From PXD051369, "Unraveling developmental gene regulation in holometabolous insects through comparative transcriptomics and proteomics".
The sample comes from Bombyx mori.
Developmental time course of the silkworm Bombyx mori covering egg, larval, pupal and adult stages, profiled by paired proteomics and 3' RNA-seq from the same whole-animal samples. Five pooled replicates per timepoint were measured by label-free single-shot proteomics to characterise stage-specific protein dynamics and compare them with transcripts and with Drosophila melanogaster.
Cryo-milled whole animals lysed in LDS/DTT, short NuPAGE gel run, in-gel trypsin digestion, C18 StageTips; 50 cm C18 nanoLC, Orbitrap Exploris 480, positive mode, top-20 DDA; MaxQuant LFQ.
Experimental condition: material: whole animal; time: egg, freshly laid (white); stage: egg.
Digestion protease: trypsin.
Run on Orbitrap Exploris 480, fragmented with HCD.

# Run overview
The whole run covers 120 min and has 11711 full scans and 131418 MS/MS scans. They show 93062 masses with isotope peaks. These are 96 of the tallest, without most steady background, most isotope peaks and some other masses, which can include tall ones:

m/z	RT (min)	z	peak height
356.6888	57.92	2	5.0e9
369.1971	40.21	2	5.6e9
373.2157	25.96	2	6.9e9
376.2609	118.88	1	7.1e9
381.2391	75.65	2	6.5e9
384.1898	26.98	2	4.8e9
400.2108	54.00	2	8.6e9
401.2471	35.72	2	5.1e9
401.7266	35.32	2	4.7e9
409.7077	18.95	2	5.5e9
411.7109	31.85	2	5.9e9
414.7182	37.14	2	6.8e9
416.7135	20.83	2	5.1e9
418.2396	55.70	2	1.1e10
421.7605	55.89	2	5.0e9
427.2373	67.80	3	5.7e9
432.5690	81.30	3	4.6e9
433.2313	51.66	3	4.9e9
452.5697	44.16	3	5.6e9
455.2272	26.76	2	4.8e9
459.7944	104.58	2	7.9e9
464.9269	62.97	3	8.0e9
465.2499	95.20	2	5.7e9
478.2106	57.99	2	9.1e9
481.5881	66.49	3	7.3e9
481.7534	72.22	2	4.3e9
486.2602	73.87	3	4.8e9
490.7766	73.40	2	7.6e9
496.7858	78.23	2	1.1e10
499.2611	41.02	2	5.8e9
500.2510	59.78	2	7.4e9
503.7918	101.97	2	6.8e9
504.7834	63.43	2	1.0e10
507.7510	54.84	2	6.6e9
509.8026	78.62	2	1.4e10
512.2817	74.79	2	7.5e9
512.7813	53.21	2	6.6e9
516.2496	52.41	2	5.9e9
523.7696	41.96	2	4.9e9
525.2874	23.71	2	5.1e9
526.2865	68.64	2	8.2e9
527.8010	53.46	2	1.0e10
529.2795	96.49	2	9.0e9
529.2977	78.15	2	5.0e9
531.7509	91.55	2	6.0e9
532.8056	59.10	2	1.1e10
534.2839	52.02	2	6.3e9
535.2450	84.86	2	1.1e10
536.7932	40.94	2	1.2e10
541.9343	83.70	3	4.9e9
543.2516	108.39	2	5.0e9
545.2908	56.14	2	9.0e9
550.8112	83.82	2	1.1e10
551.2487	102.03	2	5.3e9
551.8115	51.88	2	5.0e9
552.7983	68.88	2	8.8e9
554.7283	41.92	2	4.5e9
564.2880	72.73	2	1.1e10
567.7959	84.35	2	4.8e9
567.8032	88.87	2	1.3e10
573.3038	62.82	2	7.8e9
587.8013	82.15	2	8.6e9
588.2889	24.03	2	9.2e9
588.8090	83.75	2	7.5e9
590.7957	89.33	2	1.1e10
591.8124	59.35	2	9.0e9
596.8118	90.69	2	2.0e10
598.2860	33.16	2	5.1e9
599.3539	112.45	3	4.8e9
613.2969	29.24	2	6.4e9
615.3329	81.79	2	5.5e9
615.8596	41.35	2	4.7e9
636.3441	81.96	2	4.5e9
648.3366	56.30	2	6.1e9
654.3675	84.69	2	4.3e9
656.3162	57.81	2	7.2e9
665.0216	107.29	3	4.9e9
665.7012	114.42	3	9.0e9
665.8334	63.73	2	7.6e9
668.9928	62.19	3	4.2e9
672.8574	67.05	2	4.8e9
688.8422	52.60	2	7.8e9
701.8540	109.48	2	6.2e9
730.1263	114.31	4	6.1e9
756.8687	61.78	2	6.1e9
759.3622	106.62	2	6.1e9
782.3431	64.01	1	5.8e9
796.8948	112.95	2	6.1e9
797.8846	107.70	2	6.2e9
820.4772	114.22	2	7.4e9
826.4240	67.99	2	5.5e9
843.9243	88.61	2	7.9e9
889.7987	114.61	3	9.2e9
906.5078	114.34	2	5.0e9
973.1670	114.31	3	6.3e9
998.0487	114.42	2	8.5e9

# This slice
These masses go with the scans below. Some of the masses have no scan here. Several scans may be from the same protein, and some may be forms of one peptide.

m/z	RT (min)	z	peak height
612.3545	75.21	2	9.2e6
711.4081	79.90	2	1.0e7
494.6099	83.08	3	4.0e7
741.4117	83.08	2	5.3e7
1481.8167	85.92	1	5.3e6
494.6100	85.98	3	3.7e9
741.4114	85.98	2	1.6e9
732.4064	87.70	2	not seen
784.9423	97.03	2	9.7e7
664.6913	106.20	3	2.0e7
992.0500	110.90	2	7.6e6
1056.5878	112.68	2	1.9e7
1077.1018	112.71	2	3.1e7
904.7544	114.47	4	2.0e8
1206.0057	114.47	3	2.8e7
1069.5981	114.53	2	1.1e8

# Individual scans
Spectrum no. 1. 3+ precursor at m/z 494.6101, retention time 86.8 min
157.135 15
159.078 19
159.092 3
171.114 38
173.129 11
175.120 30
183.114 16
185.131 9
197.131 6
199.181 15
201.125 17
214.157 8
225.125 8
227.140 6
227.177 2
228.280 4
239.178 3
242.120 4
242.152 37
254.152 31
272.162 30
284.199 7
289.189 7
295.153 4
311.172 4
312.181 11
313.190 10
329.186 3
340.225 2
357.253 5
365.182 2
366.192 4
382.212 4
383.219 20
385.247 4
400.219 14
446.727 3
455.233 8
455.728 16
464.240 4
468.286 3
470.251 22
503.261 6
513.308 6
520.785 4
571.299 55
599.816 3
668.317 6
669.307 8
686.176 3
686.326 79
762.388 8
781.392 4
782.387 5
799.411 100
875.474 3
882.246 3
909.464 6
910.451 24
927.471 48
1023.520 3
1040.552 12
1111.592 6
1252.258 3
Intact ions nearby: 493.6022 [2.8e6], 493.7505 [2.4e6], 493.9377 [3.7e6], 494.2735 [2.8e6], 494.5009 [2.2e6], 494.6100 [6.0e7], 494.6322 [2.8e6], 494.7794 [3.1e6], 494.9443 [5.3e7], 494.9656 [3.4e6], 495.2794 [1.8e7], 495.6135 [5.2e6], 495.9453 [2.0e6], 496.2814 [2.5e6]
Peaks accounted for:
- int(AL-CO), 157.135
- int(SA), 159.078
- b2, 171.114
- int(IS-CO), 173.129
- y1, 175.120
- int(IS-H2O), 183.114
- int(AL), 185.131
- int(LI-CO), 199.181
- int(IS), 201.125
- int(LQ-CO), 214.157
- int(LI), 227.177
- int(LQ), 242.152
- int(ISA-H2O), 254.152
- int(ISA), 272.162
- b3, 284.199
- y2-NH3, 295.153
- y2, 312.181
- int(ALQ), 313.190
- y3-NH3, 366.192
- y3, 383.219
- int(LISA), 385.247
- int(SALQ), 400.219
- y8-H2O++, 455.233
- y8-NH3++, 455.728
- y8++, 464.240
- y4, 470.251
- y9++, 520.785
- y5, 571.299
- y11++, 599.816
- y6-H2O, 668.317
- y6, 686.326
- y7-NH3, 782.387
- y7, 799.411
- y8-H2O, 909.464
- y8-NH3, 910.451
- y8, 927.471
- y9-NH3, 1023.520
- y9, 1040.552
- y10, 1111.592
Putative peptide: GLISALQLDTSAHR - 99%

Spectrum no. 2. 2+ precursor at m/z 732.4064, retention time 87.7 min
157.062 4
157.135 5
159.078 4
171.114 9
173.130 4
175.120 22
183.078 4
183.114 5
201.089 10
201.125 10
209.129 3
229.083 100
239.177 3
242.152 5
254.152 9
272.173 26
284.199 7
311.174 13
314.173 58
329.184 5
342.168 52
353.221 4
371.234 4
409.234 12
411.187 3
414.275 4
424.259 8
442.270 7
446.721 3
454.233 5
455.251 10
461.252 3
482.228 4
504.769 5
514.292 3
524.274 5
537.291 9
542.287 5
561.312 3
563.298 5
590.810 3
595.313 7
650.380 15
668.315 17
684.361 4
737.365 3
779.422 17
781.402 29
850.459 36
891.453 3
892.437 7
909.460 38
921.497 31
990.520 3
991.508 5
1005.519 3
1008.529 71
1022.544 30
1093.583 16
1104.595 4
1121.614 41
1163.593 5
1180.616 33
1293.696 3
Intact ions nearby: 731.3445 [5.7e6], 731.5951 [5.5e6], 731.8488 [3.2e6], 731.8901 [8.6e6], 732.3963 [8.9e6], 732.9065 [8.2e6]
Peaks accounted for:
- b2, 171.114
- y1, 175.120
- b3, 284.199
- b4-H2O, 353.221
- b4, 371.234
- a5, 414.275
- b5-H2O, 424.259
- b5, 442.270
- y8-NH3++, 446.721
- y11++, 590.810
- y6, 668.315
- y7, 781.402
- y8-H2O, 891.453
- y8-NH3, 892.437
- y8, 909.460
- y9-NH3, 1005.519
- y9, 1022.544
- y10, 1093.583
- y11-NH3, 1163.593
- y11, 1180.616
- y12, 1293.696
Putative peptide: GLISALQLD[Dehydrated]TSAHR - 35%; alternatively GLISALQLDT[Dehydrated]SAHR - 25%; alternatively GLISALQLDTS[Dehydrated]AHR - 20%
These differ only in where the modification sits.

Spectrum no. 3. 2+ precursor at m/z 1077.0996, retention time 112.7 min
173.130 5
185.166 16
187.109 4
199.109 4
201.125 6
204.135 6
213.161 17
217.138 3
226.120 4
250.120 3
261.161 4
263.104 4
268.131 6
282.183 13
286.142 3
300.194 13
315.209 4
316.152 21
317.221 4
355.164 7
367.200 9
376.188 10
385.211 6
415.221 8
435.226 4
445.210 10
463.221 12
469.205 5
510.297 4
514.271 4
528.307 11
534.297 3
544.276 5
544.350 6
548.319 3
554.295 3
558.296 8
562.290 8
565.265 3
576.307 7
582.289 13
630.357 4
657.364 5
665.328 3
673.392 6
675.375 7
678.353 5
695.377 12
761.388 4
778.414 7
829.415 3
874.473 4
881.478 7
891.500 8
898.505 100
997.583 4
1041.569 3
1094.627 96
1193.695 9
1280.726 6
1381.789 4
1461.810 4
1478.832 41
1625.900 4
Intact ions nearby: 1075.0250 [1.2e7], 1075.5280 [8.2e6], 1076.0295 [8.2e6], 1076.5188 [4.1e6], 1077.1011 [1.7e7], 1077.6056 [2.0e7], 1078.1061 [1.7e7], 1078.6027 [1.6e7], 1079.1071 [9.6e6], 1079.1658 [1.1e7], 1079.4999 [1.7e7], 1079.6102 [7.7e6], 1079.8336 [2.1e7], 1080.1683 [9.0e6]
Peaks accounted for: no assignments
Putative peptide: unassigned

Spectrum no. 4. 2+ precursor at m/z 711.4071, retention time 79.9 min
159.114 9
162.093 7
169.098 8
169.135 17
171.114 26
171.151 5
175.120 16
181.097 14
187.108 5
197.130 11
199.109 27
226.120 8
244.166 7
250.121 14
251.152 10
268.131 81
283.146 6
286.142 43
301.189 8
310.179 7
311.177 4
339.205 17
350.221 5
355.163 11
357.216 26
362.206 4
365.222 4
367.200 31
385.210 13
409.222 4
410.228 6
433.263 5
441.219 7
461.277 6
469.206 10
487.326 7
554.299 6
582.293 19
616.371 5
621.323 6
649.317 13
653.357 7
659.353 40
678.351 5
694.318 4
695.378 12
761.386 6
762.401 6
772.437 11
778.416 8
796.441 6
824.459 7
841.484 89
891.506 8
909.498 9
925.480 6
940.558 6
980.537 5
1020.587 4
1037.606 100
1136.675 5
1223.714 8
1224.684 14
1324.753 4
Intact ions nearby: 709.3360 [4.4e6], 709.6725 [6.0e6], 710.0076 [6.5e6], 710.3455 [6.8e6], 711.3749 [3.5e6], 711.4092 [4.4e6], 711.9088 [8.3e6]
Peaks accounted for:
- int(SV-CO), 159.114
- int(SV-H2O), 169.098
- int(VP-CO), 169.135
- a2, 171.114
- b2-H2O, 181.097
- int(SV), 187.108
- int(VP), 197.130
- b2, 199.109
- int(PQ), 226.120
- b3-H2O, 268.131
- b3, 286.142
- int(PQE), 355.163
- a4, 357.216
- b4-H2O, 367.200
- b4, 385.210
- int(PQEN), 469.206
- y4, 487.326
- int(PQENL), 582.293
- y5, 616.371
- int(PQENLI), 695.378
- y7-NH3, 824.459
- y7, 841.484
- y8, 940.558
- y9-NH3, 1020.587
- y9, 1037.606
- y10, 1136.675
- y11, 1223.714
- y12, 1324.753
Putative peptide: PTSVPVPQENLIK - 99%

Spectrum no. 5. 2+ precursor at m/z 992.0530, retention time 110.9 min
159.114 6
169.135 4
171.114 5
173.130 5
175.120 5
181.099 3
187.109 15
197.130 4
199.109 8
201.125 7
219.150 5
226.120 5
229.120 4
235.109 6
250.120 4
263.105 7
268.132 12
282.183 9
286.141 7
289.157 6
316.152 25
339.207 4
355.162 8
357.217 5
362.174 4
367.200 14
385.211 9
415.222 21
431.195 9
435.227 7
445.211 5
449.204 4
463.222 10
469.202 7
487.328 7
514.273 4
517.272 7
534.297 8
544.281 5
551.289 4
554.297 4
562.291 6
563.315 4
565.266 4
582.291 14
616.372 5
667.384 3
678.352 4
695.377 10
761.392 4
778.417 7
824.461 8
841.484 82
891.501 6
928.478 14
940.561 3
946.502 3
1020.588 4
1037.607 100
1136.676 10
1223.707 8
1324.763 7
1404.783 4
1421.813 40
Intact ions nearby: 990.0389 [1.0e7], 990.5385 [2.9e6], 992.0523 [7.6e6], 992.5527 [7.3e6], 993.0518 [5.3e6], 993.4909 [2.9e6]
Against scan 4, this peptide measures about 561.29 Da heavier. Shared peaks include that scan's y4, y5, y7, y8, y9, y10, y11 and y12. Shifted by that mass: that scan's b4 to 946.502 (b9 here).
Peaks accounted for:
- a2, 159.114
- int(VP-CO), 169.135
- int(PT-CO), 171.114
- int(SL-CO), 173.130
- int(PT-H2O), 181.099
- b2, 187.109
- int(VP), 197.130
- int(PT), 199.109
- int(SL), 201.125
- int(PQ), 226.120
- int(LD), 229.120
- int(DF-CO), 235.109
- int(DF), 263.105
- int(PTS-H2O), 268.132
- b3-H2O, 282.183
- int(PTS), 286.141
- int(SLD), 316.152
- int(PQE), 355.162
- int(PTSV), 385.211
- b4, 415.222
- int(SLDF), 463.222
- y4, 487.328
- a5, 534.297
- b5-H2O, 544.281
- int(PVPQE), 551.289
- b5, 562.291
- int(PQENL), 582.291
- y5, 616.372
- int(PQENLI), 695.377
- y7-NH3, 824.461
- y7, 841.484
- b9-H2O, 928.478
- y8, 940.561
- b9, 946.502
- y9-NH3, 1020.588
- y9, 1037.607
- y10, 1136.676
- y11, 1223.707
- y12, 1324.763
- y13-NH3, 1404.783
- y13, 1421.813
Putative peptide: VSLDFPTSVPVPQENLIK - 99%

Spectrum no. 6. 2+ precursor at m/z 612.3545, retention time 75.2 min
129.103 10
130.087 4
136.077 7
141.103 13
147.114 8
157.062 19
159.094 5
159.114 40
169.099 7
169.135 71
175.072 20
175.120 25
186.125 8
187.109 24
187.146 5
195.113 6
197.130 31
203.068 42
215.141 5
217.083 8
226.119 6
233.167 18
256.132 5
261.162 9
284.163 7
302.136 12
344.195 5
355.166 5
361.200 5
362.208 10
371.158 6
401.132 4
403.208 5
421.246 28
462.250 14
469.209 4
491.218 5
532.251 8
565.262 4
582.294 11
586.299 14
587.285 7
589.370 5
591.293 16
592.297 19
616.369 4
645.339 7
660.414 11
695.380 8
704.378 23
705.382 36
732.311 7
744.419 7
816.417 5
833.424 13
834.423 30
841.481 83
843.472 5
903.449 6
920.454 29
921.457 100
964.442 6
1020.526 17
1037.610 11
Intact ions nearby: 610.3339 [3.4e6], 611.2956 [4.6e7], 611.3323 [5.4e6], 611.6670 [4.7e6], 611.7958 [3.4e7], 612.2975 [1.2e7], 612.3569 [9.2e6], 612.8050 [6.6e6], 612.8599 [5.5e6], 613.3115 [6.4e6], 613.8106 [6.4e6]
Relative to scan 4, this peptide measures about 198.11 Da lighter. Shared peaks include that scan's y5, y7 and y9. Moved by the same mass: scan 4's b4 to 187.109 (b2 here).
Peaks accounted for:
- y1-H2O, 129.103
- y1-NH3, 130.087
- y1, 147.114
- a2, 159.114
- b2-H2O, 169.099
- b2, 187.109
- b3, 284.163
- int(PQE), 355.166
- y7++, 421.246
- int(PQEN), 469.209
- int(PQENL), 582.294
- y5, 616.369
- int(PQENLI), 695.380
- y6, 744.419
- b8-H2O, 833.424
- y7, 841.481
- y9, 1037.610
Putative peptide: SVPVPQENLIK - 99%

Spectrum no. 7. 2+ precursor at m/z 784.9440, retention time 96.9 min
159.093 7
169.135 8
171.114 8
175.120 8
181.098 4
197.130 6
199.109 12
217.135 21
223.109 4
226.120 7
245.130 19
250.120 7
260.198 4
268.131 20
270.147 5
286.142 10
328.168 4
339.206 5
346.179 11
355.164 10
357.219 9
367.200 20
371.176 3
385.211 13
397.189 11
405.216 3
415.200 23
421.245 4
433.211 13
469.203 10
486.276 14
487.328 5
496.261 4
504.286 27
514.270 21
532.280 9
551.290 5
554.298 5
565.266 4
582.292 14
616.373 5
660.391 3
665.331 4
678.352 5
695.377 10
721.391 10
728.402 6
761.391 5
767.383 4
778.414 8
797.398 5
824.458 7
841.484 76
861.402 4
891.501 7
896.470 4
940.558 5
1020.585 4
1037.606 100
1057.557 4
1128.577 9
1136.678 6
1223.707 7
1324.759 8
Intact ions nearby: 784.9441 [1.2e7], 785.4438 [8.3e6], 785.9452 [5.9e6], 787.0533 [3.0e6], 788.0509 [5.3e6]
Relative to scan 4, this peptide measures about 147.07 Da heavier. Shared peaks include that scan's y4, y5, y7, y8, y9, y10, y11 and y12. Shifted by that mass: that scan's b2 to 346.179 (b3 here), b3 to 433.211 (b4 here), b4 to 532.280 (b5 here).
Peaks accounted for:
- int(VP-CO), 169.135
- int(PT-CO), 171.114
- int(PT-H2O), 181.098
- int(VP), 197.130
- int(PT), 199.109
- a2, 217.135
- int(PQ), 226.120
- b2, 245.130
- y2, 260.198
- int(PTS-H2O), 268.131
- int(PTS), 286.142
- b3-H2O, 328.168
- b3, 346.179
- int(PQE), 355.164
- int(PTSV), 385.211
- a4, 405.216
- b4-H2O, 415.200
- y7++, 421.245
- b4, 433.211
- y4, 487.328
- a5, 504.286
- b5-H2O, 514.270
- b5, 532.280
- int(PVPQE), 551.290
- int(PQENL), 582.292
- y5, 616.373
- int(PVPQEN), 665.331
- int(PQENLI), 695.377
- b7, 728.402
- y7-NH3, 824.458
- y7, 841.484
- y8, 940.558
- y9-NH3, 1020.585
- y9, 1037.606
- y10, 1136.678
- y11, 1223.707
- y12, 1324.759
Putative peptide: FPTSVPVPQENLIK - 99%

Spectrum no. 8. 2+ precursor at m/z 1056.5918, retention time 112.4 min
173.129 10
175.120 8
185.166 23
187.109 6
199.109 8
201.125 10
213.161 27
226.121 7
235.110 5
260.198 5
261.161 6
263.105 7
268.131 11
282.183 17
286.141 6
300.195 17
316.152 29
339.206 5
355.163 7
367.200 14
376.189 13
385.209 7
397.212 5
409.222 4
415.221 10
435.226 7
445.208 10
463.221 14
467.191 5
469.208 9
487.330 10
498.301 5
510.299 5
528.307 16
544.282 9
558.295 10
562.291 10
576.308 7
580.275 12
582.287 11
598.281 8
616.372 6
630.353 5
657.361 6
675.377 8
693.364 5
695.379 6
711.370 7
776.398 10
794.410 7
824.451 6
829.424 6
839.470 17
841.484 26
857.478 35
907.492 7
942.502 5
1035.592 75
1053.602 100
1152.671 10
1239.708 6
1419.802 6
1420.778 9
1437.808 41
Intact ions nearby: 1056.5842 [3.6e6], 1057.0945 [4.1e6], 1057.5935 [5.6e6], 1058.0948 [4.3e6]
Against scan 7, this peptide measures about 543.30 Da heavier. Recurring here: scan 7's y2, y4 and y5.
Peaks accounted for:
- int(SL-CO), 173.129
- a2, 185.166
- int(VS), 187.109
- int(PT), 199.109
- int(SL), 201.125
- b2, 213.161
- int(DF-CO), 235.110
- y2, 260.198
- int(DF), 263.105
- int(PTS-H2O), 268.131
- b3-H2O, 282.183
- int(PTS), 286.141
- b3, 300.195
- int(SLD), 316.152
- int(LDF), 376.189
- int(PTSV), 385.209
- int(VSLD), 415.221
- int(SLDF), 463.221
- y4, 487.330
- b5-H2O, 510.299
- b5, 528.307
- y5, 616.372
- b6-H2O, 657.361
- b6, 675.377
- int(P[Oxidation]QENLI), 711.370
- y7-H2O, 839.470
- y7, 857.478
- b9-H2O, 942.502
- y9-H2O, 1035.592
- y9, 1053.602
- y10, 1152.671
- y11, 1239.708
- y13-H2O, 1419.802
- y13-NH3, 1420.778
- y13, 1437.808
Putative peptide: IVSLDFPTSVPVP[Oxidation]QENLIK - 65%; alternatively IVSLDFPTSVP[Oxidation]VPQENLIK - 10%
These differ only in where the modification sits.

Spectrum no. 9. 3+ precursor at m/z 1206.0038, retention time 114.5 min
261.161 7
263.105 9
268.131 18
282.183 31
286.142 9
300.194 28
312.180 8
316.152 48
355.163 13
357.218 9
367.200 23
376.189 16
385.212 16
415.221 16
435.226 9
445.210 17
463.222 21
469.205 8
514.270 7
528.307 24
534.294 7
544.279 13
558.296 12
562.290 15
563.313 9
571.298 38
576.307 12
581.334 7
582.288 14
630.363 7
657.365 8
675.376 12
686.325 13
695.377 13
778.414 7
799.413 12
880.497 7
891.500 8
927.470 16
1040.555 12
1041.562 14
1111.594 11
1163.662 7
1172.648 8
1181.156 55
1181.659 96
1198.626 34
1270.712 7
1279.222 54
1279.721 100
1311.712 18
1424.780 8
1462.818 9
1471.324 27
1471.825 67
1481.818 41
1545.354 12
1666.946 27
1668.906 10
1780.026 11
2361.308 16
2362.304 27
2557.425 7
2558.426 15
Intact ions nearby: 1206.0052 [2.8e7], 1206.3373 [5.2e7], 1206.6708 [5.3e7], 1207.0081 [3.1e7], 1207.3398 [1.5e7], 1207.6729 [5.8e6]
Against scan 1, the neutral mass is about 2134.18 Da heavier. Recurring here: that scan's y2, y5, y6, y7, y8, y9 and y10.
Peaks accounted for:
- int(DF), 263.105
- int(PTS-H2O), 268.131
- b3-H2O, 282.183
- int(PTS), 286.142
- b3, 300.194
- y2, 312.180
- int(SLD), 316.152
- int(PQE), 355.163
- int(LDF), 376.189
- int(PTSV), 385.212
- int(VSLD), 415.221
- int(SLDF), 463.222
- int(PQEN), 469.205
- b5, 528.307
- y5, 571.298
- int(PTSVPV), 581.334
- b6-H2O, 657.365
- b6, 675.376
- y6, 686.325
- int(PQENLI), 695.377
- y7, 799.413
- y8, 927.470
- y9, 1040.555
- b10-H2O, 1041.562
- y10, 1111.594
- y21-NH3++, 1172.648
- y21++, 1181.156
- y21++ M+1, 1181.659
- y11, 1198.626
- y23-NH3++, 1270.712
- y23++, 1279.222
- b24-H2O++, 1279.721
- y12, 1311.712
- b14-H2O, 1462.818
- y27++, 1471.324
- y27++ M+1, 1471.825
- y14, 1481.818
- y15, 1666.946
- y16, 1780.026
- y21, 2361.308
- y21 M+1, 2362.304
- y23, 2557.425
- b24-H2O, 2558.426
Putative peptide: IVSLDFPTSVPVPQENLIK[Carbamidomethyl]GLISALQLDTSAHR - 75%

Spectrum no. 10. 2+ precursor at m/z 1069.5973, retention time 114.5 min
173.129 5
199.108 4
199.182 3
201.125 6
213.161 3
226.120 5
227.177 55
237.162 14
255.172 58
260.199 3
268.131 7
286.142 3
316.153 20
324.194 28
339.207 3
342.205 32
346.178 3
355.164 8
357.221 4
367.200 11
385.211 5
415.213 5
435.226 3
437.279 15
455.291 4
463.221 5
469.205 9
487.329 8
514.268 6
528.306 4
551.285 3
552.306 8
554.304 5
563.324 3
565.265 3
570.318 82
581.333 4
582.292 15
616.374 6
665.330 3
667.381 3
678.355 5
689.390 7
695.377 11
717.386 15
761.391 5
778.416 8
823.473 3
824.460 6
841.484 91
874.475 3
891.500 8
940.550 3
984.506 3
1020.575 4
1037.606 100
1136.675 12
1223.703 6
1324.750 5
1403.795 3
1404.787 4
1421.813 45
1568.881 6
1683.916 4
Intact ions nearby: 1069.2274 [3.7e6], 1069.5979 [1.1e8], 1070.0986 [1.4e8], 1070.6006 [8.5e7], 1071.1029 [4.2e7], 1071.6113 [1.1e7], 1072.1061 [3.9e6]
Relative to scan 5, the neutral mass is about 155.09 Da heavier. The peaks in common include that scan's y5, y7, y8, y9, y10, y11, y12 and y13. Shifted by that mass: scan 5's b2 to 342.205 (b3 here), b4 to 570.318 (b5 here), b5 to 717.386 (b6 here).
Peaks accounted for:
- int(SL-CO), 173.129
- int(PT), 199.108
- int(SL), 201.125
- int(PQ), 226.120
- a2, 227.177
- b2-H2O, 237.162
- b2, 255.172
- y2, 260.199
- int(PTS-H2O), 268.131
- int(PTS), 286.142
- int(SLD), 316.153
- b3-H2O, 324.194
- b3, 342.205
- int(FPT), 346.178
- int(PQE), 355.164
- int(PTSV), 385.211
- b4-H2O, 437.279
- b4, 455.291
- int(SLDF), 463.221
- int(PQEN), 469.205
- y4, 487.329
- int(PVPQE), 551.285
- b5-H2O, 552.306
- b5, 570.318
- int(PTSVPV), 581.333
- int(PQENL), 582.292
- y5, 616.374
- int(PVPQEN), 665.330
- a6, 689.390
- int(PQENLI), 695.377
- b6, 717.386
- y7-H2O, 823.473
- y7-NH3, 824.460
- y7, 841.484
- y8, 940.550
- b9-H2O, 984.506
- y9-NH3, 1020.575
- y9, 1037.606
- y10, 1136.675
- y11, 1223.703
- y12, 1324.750
- y13-H2O, 1403.795
- y13-NH3, 1404.787
- y13, 1421.813
- y14, 1568.881
- y15, 1683.916
Putative peptide: [Acetyl]-IVSLDFPTSVPVPQENLIK - 85%

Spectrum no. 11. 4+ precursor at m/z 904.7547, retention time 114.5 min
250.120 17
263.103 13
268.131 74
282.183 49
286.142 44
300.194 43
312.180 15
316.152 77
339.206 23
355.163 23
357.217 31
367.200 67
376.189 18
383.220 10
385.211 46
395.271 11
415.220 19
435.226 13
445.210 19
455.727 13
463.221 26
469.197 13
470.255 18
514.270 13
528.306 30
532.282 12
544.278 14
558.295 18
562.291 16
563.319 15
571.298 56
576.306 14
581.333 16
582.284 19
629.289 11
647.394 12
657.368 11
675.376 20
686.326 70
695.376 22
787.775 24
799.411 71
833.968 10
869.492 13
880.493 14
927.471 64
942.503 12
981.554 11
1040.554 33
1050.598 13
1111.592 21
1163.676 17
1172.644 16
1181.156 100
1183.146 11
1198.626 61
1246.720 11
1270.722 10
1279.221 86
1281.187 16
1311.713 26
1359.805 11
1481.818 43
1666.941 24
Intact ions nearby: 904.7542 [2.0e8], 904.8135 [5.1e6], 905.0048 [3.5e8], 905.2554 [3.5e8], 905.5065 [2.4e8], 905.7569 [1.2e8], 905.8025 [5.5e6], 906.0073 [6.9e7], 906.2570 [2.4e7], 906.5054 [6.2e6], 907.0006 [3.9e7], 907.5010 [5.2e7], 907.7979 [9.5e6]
Relative to scan 1, this peptide measures about 2134.18 Da heavier. The peaks in common include that scan's y3, y4, y5, y6, y7, y8, y9 and y10.
Peaks accounted for:
- int(DF), 263.103
- int(PTS-H2O), 268.131
- b3-H2O, 282.183
- int(PTS), 286.142
- b3, 300.194
- y2, 312.180
- int(SLD), 316.152
- int(PQE), 355.163
- int(LDF), 376.189
- y3, 383.220
- int(PTSV), 385.211
- b4-H2O, 395.271
- int(VSLD), 415.220
- y8-NH3++, 455.727
- int(SLDF), 463.221
- y4, 470.255
- b5, 528.306
- y5, 571.298
- int(PTSVPV), 581.333
- b6-H2O, 657.368
- b6, 675.376
- y6, 686.326
- int(PQENLI), 695.376
- y21+++, 787.775
- y7, 799.411
- y15++, 833.968
- y8, 927.471
- b9-H2O, 942.503
- y9, 1040.554
- y10, 1111.592
- y21-NH3++, 1172.644
- y21++, 1181.156
- y11, 1198.626
- y23++, 1279.221
- y12, 1311.713
- y14, 1481.818
- y15, 1666.941
Putative peptide: IVSLDFPTSVPVPQENLIK[Carbamidomethyl]GLISALQLDTSAHR - 75%

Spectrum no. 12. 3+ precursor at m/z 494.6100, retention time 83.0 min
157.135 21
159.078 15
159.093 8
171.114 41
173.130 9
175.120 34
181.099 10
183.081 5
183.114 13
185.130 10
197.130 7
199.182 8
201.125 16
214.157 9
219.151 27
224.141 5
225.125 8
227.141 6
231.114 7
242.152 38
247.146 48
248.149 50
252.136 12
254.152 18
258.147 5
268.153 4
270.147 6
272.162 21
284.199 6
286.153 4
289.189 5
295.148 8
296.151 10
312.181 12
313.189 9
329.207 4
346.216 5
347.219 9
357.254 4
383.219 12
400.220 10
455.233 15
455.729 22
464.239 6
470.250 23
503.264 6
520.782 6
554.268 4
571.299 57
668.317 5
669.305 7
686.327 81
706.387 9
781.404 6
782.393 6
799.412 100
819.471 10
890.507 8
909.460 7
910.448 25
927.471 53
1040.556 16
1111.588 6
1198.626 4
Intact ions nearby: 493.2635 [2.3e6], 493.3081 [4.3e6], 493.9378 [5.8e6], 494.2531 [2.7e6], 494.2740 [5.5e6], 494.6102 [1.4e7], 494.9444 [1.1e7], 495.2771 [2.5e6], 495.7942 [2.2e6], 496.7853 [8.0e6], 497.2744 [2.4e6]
Same precursor as scan 1, but 4 min earlier. The peaks in common include scan 1's y5, y6, y7, y8, y8++, y9, y9++ and y10.
Peaks accounted for:
- int(AL-CO), 157.135
- int(SA), 159.078
- b2, 171.114
- int(IS-CO), 173.130
- y1, 175.120
- int(IS-H2O), 183.114
- int(AL), 185.130
- int(IS), 201.125
- int(LQ-CO), 214.157
- int(LQ), 242.152
- int(ISA-H2O), 254.152
- int(ISA), 272.162
- b3, 284.199
- y5++, 286.153
- y2, 312.181
- int(ALQ), 313.189
- y3, 383.219
- int(SALQ), 400.220
- y8-H2O++, 455.233
- y8-NH3++, 455.729
- y8++, 464.239
- y4, 470.250
- y9++, 520.782
- y5-NH3, 554.268
- y5, 571.299
- y6-H2O, 668.317
- y6-NH3, 669.305
- y6, 686.327
- y7-H2O, 781.404
- y7, 799.412
- y8-H2O, 909.460
- y8-NH3, 910.448
- y8, 927.471
- y9, 1040.556
- y10, 1111.588
- y11, 1198.626
Putative peptide: GLISALQLDTSAHR - 99%

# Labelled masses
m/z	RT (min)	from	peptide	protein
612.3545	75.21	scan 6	SVPVPQENLIK	VG
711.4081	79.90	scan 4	PTSVPVPQENLIK	VG
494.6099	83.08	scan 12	GLISALQLDTSAHR	VG
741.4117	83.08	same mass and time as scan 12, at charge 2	GLISALQLDTSAHR	VG
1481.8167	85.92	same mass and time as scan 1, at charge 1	GLISALQLDTSAHR	VG
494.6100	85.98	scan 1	GLISALQLDTSAHR	VG
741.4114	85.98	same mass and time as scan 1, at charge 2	GLISALQLDTSAHR	VG
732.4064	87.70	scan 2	GLISALQLD[Dehydrated]TSAHR (site uncertain)	VG
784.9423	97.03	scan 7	FPTSVPVPQENLIK	VG
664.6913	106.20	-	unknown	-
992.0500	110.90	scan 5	VSLDFPTSVPVPQENLIK	VG
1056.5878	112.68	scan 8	IVSLDFPTSVPVP[Oxidation]QENLIK (uncertain)	VG, if the peptide is right
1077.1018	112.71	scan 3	unknown	-
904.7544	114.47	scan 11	IVSLDFPTSVPVPQENLIK[Carbamidomethyl]GLISALQLDTSAHR (uncertain)	VG, if the peptide is right
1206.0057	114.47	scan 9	IVSLDFPTSVPVPQENLIK[Carbamidomethyl]GLISALQLDTSAHR (uncertain)	VG, if the peptide is right
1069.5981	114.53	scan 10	[Acetyl]-IVSLDFPTSVPVPQENLIK	VG

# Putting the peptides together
- Scans 1, 2, 4, 5, 6, 7, 10 and 12: 6 peptides of Vitellogenin (VG, Q27309). These scans cover residues 123-155 of its 1782 residues. Scans 8, 9 and 11 may belong here too.